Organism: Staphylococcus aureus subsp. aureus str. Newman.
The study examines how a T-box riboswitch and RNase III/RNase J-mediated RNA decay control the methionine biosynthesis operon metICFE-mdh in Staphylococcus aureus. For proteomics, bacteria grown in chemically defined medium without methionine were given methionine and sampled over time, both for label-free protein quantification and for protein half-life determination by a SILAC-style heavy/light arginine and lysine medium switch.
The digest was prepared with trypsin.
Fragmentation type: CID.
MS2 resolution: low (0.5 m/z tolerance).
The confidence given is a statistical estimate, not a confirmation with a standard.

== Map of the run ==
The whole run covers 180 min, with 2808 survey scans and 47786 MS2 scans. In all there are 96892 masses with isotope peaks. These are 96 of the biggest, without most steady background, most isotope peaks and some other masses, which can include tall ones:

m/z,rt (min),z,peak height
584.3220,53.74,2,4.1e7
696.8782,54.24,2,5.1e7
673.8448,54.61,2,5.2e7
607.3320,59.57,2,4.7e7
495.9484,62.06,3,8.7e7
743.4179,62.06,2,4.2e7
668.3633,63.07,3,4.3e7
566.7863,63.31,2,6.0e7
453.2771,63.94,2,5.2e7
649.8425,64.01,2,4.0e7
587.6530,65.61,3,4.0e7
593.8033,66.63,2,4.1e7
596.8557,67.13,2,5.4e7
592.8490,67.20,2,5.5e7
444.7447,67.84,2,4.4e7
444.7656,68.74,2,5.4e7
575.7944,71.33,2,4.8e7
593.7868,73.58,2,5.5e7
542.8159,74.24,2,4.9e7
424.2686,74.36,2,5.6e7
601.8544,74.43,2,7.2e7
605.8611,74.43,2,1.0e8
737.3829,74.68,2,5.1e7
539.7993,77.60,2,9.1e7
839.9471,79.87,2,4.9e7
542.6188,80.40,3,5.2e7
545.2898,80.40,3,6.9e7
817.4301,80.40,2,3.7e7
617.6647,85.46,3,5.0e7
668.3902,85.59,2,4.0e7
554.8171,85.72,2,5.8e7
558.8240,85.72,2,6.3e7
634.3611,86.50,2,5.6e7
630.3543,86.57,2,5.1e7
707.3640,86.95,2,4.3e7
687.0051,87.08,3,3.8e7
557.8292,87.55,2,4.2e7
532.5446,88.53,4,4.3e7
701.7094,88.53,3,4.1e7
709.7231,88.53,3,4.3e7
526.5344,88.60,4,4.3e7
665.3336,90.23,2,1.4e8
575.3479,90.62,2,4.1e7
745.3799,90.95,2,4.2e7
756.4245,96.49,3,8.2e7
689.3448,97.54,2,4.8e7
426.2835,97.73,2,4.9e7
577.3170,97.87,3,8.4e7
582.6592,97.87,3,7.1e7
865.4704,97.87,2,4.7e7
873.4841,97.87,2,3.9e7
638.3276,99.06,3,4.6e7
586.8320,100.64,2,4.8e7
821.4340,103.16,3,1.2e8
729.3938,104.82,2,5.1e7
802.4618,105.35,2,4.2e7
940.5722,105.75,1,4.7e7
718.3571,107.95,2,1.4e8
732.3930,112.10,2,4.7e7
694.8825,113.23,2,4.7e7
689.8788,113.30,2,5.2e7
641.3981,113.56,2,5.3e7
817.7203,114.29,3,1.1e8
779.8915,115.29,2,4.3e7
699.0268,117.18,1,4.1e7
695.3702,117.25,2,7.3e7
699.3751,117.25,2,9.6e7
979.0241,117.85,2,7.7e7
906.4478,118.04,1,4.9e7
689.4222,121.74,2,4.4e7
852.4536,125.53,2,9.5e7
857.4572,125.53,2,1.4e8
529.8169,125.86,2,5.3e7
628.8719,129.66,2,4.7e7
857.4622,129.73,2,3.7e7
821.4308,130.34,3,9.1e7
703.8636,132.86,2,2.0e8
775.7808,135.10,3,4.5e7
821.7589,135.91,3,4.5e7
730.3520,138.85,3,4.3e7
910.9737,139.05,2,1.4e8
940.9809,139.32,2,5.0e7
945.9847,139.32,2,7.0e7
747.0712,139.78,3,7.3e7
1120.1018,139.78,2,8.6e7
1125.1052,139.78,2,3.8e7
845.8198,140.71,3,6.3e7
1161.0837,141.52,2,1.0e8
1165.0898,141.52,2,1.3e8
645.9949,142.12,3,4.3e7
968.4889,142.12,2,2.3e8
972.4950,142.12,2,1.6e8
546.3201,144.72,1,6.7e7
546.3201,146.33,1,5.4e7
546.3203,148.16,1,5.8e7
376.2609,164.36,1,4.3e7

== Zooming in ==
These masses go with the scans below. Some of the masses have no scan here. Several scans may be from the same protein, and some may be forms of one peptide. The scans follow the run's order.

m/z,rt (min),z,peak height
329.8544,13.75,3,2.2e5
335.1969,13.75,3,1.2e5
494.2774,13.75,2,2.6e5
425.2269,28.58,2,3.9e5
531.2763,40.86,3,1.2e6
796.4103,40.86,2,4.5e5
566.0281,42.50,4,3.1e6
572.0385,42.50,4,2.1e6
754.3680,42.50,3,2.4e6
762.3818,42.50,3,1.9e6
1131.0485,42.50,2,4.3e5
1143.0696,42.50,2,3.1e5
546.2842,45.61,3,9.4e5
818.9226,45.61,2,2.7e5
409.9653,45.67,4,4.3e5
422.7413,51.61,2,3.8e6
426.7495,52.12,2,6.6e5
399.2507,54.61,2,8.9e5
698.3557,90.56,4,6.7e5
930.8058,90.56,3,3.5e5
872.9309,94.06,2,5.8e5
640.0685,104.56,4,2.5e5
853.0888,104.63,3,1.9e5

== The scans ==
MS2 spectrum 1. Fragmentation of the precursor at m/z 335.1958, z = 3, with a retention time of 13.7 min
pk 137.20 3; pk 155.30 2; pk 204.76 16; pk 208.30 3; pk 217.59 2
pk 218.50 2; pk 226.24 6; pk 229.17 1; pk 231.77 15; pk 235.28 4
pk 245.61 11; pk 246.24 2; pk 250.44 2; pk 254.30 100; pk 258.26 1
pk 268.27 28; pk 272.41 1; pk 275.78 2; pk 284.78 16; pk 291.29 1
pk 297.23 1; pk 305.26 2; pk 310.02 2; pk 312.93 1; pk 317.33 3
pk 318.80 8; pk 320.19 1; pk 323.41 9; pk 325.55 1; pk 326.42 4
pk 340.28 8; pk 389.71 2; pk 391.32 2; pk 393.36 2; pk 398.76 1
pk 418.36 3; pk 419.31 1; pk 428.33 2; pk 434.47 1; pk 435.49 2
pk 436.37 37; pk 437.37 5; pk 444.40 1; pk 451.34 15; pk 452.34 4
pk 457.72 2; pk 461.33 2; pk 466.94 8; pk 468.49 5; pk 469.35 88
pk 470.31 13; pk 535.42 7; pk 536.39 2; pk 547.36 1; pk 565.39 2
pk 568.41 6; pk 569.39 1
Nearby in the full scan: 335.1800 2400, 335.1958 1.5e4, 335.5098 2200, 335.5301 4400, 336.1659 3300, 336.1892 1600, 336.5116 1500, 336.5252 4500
Identified fragments:
137.20 y1-H2O
155.30 y1
226.24 y2
235.28 y4++
268.27 b5++
284.78 y5++
340.28 y3
418.36 b4-H2O
436.37 b4
437.37 b4 13C
451.34 y4-H2O
466.94 y8++
469.35 y4
470.31 y4 13C
535.42 b5
536.39 b5 13C
568.41 y5
569.39 y5 13C
Interpretation: AK[Label:13C(6)15N(2)]EVVENAK[Label:13C(6)15N(2)]
Probability correct: 99%

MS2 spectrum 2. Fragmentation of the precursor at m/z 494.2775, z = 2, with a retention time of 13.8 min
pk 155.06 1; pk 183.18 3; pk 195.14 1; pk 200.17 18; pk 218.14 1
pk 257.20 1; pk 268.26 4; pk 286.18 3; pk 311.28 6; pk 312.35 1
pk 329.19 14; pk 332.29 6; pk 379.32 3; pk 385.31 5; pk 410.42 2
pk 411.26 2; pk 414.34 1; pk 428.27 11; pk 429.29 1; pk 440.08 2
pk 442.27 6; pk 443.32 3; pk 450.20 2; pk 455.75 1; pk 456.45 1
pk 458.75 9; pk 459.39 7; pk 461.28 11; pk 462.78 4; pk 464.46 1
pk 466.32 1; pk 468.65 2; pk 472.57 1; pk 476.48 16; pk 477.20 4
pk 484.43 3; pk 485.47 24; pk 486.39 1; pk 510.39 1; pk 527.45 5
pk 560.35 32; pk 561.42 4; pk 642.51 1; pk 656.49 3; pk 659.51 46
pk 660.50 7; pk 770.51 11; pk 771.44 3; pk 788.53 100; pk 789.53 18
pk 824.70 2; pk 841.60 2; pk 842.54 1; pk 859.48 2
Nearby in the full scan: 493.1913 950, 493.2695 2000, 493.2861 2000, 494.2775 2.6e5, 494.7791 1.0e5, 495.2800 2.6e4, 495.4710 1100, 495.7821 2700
Identified fragments:
183.18 b2-NH3
200.17 b2
311.28 b3-H2O
329.19 b3
332.29 y3
410.42 b4-H2O
428.27 b4
429.29 b4 13C
458.75 y8++
461.28 y4
485.47 precursor-H2O++
527.45 b5
560.35 y5
561.42 y5 13C
656.49 b6
659.51 y6
660.50 y6 13C
770.51 b7
788.53 y7
789.53 y7 13C
841.60 b8
842.54 b8 13C
Interpretation: AKEVVENAK
Probability correct: 99%

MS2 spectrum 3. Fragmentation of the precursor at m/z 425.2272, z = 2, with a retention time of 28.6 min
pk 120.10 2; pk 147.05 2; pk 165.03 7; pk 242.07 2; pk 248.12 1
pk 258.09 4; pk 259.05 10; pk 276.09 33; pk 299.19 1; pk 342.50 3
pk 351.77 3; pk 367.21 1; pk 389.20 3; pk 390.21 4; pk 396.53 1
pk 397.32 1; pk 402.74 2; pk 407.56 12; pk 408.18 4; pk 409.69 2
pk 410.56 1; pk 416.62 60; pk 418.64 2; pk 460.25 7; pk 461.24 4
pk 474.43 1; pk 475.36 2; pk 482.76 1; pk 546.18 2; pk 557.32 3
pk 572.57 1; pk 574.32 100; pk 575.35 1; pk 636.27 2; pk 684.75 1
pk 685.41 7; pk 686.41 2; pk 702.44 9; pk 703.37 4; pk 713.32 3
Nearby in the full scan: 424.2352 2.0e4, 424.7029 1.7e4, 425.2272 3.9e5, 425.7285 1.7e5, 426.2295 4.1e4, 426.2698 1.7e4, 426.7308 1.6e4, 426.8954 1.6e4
Identified fragments:
259.05 b2-NH3 or y2-NH3
276.09 b2 or y2
351.77 y6++
389.20 y3
390.21 b3
416.62 precursor-H2O++
460.25 y4
461.24 b4
574.32 y5
575.35 y5 13C
702.44 y6
703.37 b6
Interpretation: FQNAIEK
Probability correct: 99%

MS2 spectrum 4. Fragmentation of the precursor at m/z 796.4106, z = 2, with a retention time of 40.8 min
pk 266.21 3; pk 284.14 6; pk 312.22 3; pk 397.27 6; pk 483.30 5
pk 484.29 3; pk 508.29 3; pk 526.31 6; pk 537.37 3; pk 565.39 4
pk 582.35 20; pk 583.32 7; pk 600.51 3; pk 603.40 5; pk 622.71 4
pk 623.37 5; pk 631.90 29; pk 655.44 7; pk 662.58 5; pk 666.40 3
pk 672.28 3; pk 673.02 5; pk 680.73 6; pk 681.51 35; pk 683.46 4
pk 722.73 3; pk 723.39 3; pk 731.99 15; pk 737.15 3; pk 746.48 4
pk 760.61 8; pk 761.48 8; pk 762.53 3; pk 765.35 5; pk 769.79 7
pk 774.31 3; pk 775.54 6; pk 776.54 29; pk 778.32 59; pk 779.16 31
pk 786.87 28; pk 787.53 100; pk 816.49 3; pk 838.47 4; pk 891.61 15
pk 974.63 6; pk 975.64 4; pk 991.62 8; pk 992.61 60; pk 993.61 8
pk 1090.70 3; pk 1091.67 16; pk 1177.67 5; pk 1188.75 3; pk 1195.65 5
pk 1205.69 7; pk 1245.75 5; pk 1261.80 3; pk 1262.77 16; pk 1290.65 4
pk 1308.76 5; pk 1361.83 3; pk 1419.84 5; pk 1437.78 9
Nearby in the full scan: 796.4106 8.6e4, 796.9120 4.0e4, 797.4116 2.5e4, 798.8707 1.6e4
Identified fragments:
266.21 y2-H2O
284.14 y2
312.22 b3-H2O
397.27 y3
483.30 b5-H2O
508.29 y4-H2O
526.31 y4
582.35 b6-H2O
600.51 b6
603.40 y10++
631.90 y11++
662.58 y5
681.51 y12++
683.46 b7-H2O
731.99 y13++
776.54 y6
787.53 precursor-H2O++
816.49 b8
891.61 y7
974.63 y8-H2O
992.61 y8
993.61 y8 13C
1091.67 y9
1177.67 b11-H2O
1188.75 y10-NH3
1195.65 b11
1205.69 y10
1245.75 y11-NH3
1262.77 y11
1290.65 b12-H2O
1308.76 b12
1361.83 y12
1419.84 b13-H2O
1437.78 b13
Interpretation: ETVGNVTDNK[Label:13C(6)15N(2)]ELEK[Label:13C(6)15N(2)]
Probability correct: 99%

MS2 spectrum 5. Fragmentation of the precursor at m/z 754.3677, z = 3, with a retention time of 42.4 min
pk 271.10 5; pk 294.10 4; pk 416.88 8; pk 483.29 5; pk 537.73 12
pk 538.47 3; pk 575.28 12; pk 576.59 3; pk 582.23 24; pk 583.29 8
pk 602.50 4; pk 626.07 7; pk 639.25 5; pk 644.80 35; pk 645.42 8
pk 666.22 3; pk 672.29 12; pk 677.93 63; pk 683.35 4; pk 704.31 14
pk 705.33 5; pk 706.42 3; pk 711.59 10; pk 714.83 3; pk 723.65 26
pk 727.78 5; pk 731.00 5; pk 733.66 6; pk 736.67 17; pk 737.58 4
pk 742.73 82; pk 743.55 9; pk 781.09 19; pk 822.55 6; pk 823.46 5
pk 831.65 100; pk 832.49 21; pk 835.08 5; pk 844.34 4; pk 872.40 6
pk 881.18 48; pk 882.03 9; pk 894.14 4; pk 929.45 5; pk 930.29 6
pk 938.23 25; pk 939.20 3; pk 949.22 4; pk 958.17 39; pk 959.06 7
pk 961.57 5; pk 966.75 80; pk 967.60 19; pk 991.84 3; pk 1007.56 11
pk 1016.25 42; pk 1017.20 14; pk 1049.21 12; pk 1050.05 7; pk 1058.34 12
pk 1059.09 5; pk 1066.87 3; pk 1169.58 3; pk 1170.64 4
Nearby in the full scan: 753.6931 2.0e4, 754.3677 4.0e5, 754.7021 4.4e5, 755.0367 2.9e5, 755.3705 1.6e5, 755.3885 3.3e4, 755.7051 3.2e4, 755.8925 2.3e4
Compared with scan 4, the neutral mass is about 669.27 Da heavier. Shifted by that mass, divided by the ion's charge: scan 4's y10++ to 938.23 (y16++ here), y11++ to 966.75 (y17++ here), y12++ to 1016.25 (y18++ here).
Identified fragments:
416.88 y7++
483.29 b5-H2O
537.73 y9++
575.28 y5
582.23 b6-H2O or b16+++
602.50 y10++
644.80 y17+++
677.93 y18+++
683.35 b7-H2O
704.31 y6
705.33 y6 13C
711.59 y19+++
723.65 y12++
781.09 y13++
831.65 y14++
881.18 y15++
930.29 b9
938.23 y16++
961.57 y8
966.75 y17++
1016.25 y18++
1049.21 b19-H2O++
1058.34 b19++ or b10
1169.58 b11-H2O
Interpretation: ETVGNVTDNKELEKEGQQDK
Probability correct: 99%

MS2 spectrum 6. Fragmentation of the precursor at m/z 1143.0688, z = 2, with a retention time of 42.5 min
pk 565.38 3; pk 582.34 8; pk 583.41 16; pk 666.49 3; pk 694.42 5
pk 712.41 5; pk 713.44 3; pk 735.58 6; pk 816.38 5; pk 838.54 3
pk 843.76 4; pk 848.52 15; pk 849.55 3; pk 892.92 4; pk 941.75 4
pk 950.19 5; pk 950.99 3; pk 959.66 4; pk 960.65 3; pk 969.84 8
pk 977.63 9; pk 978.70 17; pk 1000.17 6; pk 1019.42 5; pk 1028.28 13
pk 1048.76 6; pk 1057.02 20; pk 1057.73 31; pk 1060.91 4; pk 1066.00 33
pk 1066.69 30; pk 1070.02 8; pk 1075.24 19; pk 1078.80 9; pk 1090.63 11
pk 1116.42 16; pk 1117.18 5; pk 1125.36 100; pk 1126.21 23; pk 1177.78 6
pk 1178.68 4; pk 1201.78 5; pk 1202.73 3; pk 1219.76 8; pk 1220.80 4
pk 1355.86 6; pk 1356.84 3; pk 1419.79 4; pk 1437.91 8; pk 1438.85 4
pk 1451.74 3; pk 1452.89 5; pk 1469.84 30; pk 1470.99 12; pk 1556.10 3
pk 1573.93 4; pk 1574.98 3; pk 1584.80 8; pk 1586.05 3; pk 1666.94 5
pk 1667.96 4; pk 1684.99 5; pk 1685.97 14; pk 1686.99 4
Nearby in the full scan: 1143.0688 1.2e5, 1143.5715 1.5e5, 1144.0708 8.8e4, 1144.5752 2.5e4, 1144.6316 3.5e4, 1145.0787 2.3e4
Against scan 5, this peptide measures about 24.04 Da heavier. Moved by the same mass, divided by the ion's charge: that scan's y12++ to 735.58, y16++ to 950.19, y17++ to 978.70, y18++ to 1028.28.
Identified fragments:
565.38 y5-H2O
582.34 b6-H2O
583.41 y5 or b6-NH3
694.42 y6-H2O
712.41 y6
713.44 y6 13C
735.58 y12++
816.38 b8
848.52 y7
849.55 y7 13C
950.19 y16++
959.66 y8-H2O
977.63 y8
978.70 y17++
1028.28 y18++
1048.76 b10-H2O
1066.00 b19++
1066.69 b10
1078.80 y19++
1090.63 y9
1177.78 b11-H2O
1201.78 y10-H2O
1219.76 y10
1220.80 y10 13C
1355.86 y11
1356.84 y11 13C
1419.79 b13-H2O
1437.91 b13
1438.85 b13 13C
1452.89 y12-NH3
1469.84 y12
1470.99 y12 13C
1573.93 b14
1574.98 b14 13C
1584.80 y13
1684.99 b15-H2O
1685.97 y14
1686.99 y14 13C
Interpretation: ETVGNVTDNK[Label:13C(6)15N(2)]ELEK[Label:13C(6)15N(2)]EGQQDK[Label:13C(6)15N(2)]
Probability correct: 99%

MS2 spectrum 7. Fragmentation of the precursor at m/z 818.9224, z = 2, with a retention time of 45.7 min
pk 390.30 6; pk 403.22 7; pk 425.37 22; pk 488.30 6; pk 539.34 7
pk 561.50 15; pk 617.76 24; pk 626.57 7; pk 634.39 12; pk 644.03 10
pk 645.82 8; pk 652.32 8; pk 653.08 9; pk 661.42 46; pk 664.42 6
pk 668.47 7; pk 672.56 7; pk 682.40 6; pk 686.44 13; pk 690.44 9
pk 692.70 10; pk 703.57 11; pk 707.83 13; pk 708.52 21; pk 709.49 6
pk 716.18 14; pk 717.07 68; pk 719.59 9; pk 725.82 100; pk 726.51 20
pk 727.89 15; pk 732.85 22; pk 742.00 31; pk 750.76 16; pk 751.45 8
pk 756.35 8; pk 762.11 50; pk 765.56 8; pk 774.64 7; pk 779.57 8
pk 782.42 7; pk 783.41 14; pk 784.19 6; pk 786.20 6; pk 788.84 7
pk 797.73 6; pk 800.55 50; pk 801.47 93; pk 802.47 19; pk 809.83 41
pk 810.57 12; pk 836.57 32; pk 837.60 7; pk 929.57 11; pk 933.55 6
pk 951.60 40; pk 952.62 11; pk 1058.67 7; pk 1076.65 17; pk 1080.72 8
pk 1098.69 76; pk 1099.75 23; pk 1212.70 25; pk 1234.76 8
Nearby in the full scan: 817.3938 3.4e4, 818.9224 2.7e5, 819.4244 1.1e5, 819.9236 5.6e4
Identified fragments:
403.22 b4
425.37 y4
539.34 b5
561.50 y5
661.42 y11++
668.47 b6-H2O
686.44 b6
690.44 y6-H2O
708.52 y6
709.49 y6 13C
725.82 y12++
742.00 b13++
783.41 b7-H2O
801.47 b7
802.47 b7 13C
809.83 precursor-H2O++
836.57 y7
837.60 y7 13C
929.57 b8
933.55 y8-H2O
951.60 y8
952.62 y8 13C
1058.67 b9-H2O
1076.65 b9
1080.72 y9-H2O
1098.69 y9
1099.75 y9 13C
1212.70 b10
1234.76 y10
Interpretation: ADESK[Label:13C(6)15N(2)]FDQFK[Label:13C(6)15N(2)]GNVK[Label:13C(6)15N(2)]
Probability correct: 99%

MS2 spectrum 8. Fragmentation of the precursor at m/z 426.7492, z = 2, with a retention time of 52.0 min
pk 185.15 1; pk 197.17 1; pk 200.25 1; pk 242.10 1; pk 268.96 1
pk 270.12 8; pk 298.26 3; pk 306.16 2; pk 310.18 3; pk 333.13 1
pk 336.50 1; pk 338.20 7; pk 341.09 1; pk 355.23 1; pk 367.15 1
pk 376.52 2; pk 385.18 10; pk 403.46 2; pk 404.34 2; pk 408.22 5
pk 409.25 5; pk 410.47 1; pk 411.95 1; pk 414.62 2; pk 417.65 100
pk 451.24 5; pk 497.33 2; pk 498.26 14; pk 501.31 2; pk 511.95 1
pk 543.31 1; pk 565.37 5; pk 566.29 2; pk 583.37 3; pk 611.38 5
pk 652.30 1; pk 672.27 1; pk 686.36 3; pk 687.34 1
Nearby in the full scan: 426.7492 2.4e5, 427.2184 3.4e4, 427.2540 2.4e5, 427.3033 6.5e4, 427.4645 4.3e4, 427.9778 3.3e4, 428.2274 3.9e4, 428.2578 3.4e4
Identified fragments:
270.12 y2
338.20 b3-NH3
385.18 y3
417.65 precursor-H2O++
451.24 b4-NH3
498.26 y4
565.37 b5-H2O
583.37 b5
611.38 y5
Interpretation: QLILDDK[Label:13C(6)15N(2)]
Probability correct: 98%

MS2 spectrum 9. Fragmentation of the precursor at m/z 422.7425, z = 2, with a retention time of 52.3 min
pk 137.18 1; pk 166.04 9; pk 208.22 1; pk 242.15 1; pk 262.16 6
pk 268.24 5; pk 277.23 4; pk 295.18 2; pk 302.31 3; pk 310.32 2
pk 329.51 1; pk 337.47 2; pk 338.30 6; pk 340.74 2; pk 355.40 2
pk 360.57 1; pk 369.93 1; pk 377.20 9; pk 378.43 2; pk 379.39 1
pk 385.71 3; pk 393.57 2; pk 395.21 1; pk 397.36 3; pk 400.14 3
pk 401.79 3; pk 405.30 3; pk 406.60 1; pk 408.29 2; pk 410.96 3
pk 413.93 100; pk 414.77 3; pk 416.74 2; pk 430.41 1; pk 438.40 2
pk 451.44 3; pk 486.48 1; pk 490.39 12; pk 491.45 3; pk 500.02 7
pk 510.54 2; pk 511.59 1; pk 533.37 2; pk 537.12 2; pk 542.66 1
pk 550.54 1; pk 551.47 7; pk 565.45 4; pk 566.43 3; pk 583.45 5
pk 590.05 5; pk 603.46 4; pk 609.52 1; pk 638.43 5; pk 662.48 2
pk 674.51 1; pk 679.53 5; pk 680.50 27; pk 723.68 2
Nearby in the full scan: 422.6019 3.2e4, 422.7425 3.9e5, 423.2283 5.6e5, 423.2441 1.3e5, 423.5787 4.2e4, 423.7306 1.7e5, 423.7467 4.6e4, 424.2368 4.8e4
Relative to scan 8, the neutral mass is about 8.01 Da lighter. Recurring here: scan 8's b5. Shifted by that mass: scan 8's y2 to 262.16, y3 to 377.20, y4 to 490.39, y5 to 603.46.
Identified fragments:
262.16 y2
302.31 y5++
338.30 b3-NH3
377.20 y3
413.93 precursor-H2O++
451.44 b4-NH3
490.39 y4
491.45 y4 13C
565.45 b5-H2O
583.45 b5
603.46 y5
680.50 b6-H2O
Interpretation: QLILDDK
Probability correct: 80%
Other candidates: other 20%

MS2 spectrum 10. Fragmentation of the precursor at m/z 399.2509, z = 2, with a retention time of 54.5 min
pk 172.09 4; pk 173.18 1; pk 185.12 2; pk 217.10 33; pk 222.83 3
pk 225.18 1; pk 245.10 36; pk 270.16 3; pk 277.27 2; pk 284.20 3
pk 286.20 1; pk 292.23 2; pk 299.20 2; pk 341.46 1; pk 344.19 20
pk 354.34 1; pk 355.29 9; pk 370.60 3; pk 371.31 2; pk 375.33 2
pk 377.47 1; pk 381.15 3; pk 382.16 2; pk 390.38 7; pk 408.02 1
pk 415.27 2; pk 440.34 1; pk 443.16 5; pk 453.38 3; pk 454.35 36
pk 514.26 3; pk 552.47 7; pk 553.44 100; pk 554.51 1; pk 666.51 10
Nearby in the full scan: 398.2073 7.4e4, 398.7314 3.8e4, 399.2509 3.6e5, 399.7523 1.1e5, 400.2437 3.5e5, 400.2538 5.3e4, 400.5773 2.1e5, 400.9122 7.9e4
Identified fragments:
217.10 a2
245.10 b2
277.27 y5++
284.20 y2
344.19 b3
355.29 y3
390.38 precursor-H2O++
443.16 b4
454.35 y4
514.26 b5
553.44 y5
554.51 y5 13C
666.51 y6
Interpretation: MLVVAVR[Label:13C(6)15N(4)]
Probability correct: 99%

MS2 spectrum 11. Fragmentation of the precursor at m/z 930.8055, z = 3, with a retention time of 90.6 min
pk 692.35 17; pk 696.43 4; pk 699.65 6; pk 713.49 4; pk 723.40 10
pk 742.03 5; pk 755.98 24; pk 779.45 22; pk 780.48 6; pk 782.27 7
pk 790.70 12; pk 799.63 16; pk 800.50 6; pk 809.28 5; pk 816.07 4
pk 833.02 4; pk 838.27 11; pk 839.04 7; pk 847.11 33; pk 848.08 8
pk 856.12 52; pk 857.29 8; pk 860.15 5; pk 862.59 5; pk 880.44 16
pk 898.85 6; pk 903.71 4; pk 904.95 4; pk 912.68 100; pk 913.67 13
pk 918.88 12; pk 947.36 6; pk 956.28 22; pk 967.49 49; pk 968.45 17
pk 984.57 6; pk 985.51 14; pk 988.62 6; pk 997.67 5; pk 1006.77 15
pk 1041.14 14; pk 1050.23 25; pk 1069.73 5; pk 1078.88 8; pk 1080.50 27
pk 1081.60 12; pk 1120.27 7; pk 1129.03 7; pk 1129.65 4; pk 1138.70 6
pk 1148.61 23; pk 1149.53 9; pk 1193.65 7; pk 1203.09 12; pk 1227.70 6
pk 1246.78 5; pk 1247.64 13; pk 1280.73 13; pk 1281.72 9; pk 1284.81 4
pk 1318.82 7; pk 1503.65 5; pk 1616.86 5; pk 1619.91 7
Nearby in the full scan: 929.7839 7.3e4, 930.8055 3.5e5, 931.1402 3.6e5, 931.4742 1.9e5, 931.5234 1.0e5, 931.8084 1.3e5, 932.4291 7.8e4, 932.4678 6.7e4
Identified fragments:
692.35 y6
755.98 b13++
779.45 y7
780.48 y7 13C
799.63 b14++
847.11 b15-H2O++
856.12 b15++
880.44 y8
912.68 b16++
956.28 b17++
967.49 y9
968.45 y9 13C
1006.77 b18++
1041.14 b19-H2O++
1050.23 b19++
1080.50 y10
1081.60 y10 13C
1129.03 b21++
1193.65 y11
1203.09 b22++
1227.70 y22++
1280.73 y12
1281.72 y12 13C
Interpretation: SK[Label:13C(6)15N(2)]LHLNDLHDSEISLISTSGTFSDR[Label:13C(6)15N(4)]
Probability correct: 99%

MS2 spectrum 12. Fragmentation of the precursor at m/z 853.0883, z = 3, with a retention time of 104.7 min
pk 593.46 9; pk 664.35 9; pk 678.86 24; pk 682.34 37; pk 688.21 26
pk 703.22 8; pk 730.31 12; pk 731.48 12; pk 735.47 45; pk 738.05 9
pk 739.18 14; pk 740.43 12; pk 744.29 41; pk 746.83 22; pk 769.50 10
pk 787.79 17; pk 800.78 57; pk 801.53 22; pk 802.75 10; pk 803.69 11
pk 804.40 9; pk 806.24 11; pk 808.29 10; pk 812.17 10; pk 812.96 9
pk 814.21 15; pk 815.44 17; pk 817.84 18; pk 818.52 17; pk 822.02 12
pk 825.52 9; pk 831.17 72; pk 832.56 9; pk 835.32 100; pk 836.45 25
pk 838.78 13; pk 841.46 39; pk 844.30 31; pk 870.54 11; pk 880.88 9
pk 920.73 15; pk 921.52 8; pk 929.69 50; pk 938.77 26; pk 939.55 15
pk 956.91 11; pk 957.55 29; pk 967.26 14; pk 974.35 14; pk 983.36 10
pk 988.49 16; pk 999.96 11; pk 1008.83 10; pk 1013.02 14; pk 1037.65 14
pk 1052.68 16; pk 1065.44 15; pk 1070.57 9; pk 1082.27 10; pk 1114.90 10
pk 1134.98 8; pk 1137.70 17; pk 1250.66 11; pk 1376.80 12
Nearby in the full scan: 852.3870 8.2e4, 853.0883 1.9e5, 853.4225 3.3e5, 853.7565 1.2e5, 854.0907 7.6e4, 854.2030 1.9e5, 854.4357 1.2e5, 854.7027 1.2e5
Identified fragments:
593.46 b5
664.35 y6-H2O
678.86 b12-H2O++ or b19+++
682.34 y6
735.47 b13-H2O++
744.29 b13++
769.50 y7
800.78 y15++ or b14++
825.52 b7-H2O
844.30 b15++
870.54 y8
929.69 b17-H2O++
938.77 b17++
957.55 y9
967.26 b18++
983.36 y18++
1070.57 y10
Interpretation: LHLNDLHDSEISLISTSGTFSDR
Probability correct: 90%

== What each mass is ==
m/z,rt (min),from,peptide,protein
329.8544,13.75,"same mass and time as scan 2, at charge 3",AKEVVENAK,SAV1625
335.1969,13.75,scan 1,AK[Label:13C(6)15N(2)]EVVENAK[Label:13C(6)15N(2)],SAV1625
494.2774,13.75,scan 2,AKEVVENAK,SAV1625
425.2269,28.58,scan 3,FQNAIEK,"6-phosphogluconate dehydrogenase, decarboxylating (A0A0H3KID5)"
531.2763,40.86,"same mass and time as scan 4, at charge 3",ETVGNVTDNK[Label:13C(6)15N(2)]ELEK[Label:13C(6)15N(2)],SAV1625
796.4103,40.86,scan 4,ETVGNVTDNK[Label:13C(6)15N(2)]ELEK[Label:13C(6)15N(2)],SAV1625
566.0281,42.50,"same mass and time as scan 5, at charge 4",ETVGNVTDNKELEKEGQQDK,SAV1625
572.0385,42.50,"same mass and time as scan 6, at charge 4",ETVGNVTDNK[Label:13C(6)15N(2)]ELEK[Label:13C(6)15N(2)]EGQQDK[Label:13C(6)15N(2)],SAV1625
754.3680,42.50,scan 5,ETVGNVTDNKELEKEGQQDK,SAV1625
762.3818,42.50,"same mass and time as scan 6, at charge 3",ETVGNVTDNK[Label:13C(6)15N(2)]ELEK[Label:13C(6)15N(2)]EGQQDK[Label:13C(6)15N(2)],SAV1625
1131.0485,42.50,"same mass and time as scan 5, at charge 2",ETVGNVTDNKELEKEGQQDK,SAV1625
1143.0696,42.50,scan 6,ETVGNVTDNK[Label:13C(6)15N(2)]ELEK[Label:13C(6)15N(2)]EGQQDK[Label:13C(6)15N(2)],SAV1625
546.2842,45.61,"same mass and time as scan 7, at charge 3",ADESK[Label:13C(6)15N(2)]FDQFK[Label:13C(6)15N(2)]GNVK[Label:13C(6)15N(2)],SAV1625
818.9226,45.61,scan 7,ADESK[Label:13C(6)15N(2)]FDQFK[Label:13C(6)15N(2)]GNVK[Label:13C(6)15N(2)],SAV1625
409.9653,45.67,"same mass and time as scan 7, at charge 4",ADESK[Label:13C(6)15N(2)]FDQFK[Label:13C(6)15N(2)]GNVK[Label:13C(6)15N(2)],SAV1625
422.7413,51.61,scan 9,QLILDDK (uncertain),"SAV0387, if the peptide is right"
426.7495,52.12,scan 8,QLILDDK[Label:13C(6)15N(2)],SAV0387
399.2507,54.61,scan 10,MLVVAVR[Label:13C(6)15N(4)],SAV0387
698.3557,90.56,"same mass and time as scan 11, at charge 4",SK[Label:13C(6)15N(2)]LHLNDLHDSEISLISTSGTFSDR[Label:13C(6)15N(4)],SAV0387
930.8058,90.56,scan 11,SK[Label:13C(6)15N(2)]LHLNDLHDSEISLISTSGTFSDR[Label:13C(6)15N(4)],SAV0387
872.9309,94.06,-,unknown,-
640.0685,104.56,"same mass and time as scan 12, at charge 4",LHLNDLHDSEISLISTSGTFSDR,SAV0387
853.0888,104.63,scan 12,LHLNDLHDSEISLISTSGTFSDR,SAV0387

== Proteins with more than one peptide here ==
- Scans 1, 2, 4, 5, 6 and 7: 4 peptides of UPF0337 protein SAV1625 (SAV1625, Q99TM4). These scans cover residues 2-35 and 40-48 of its 60 residues.
- Scans 8, 10, 11 and 12: 4 peptides of UPF0355 protein SAV0387 (SAV0387, Q99WJ2). These scans cover residues 36-60 and 90-103 of its 135 residues. Scan 9 may belong here too.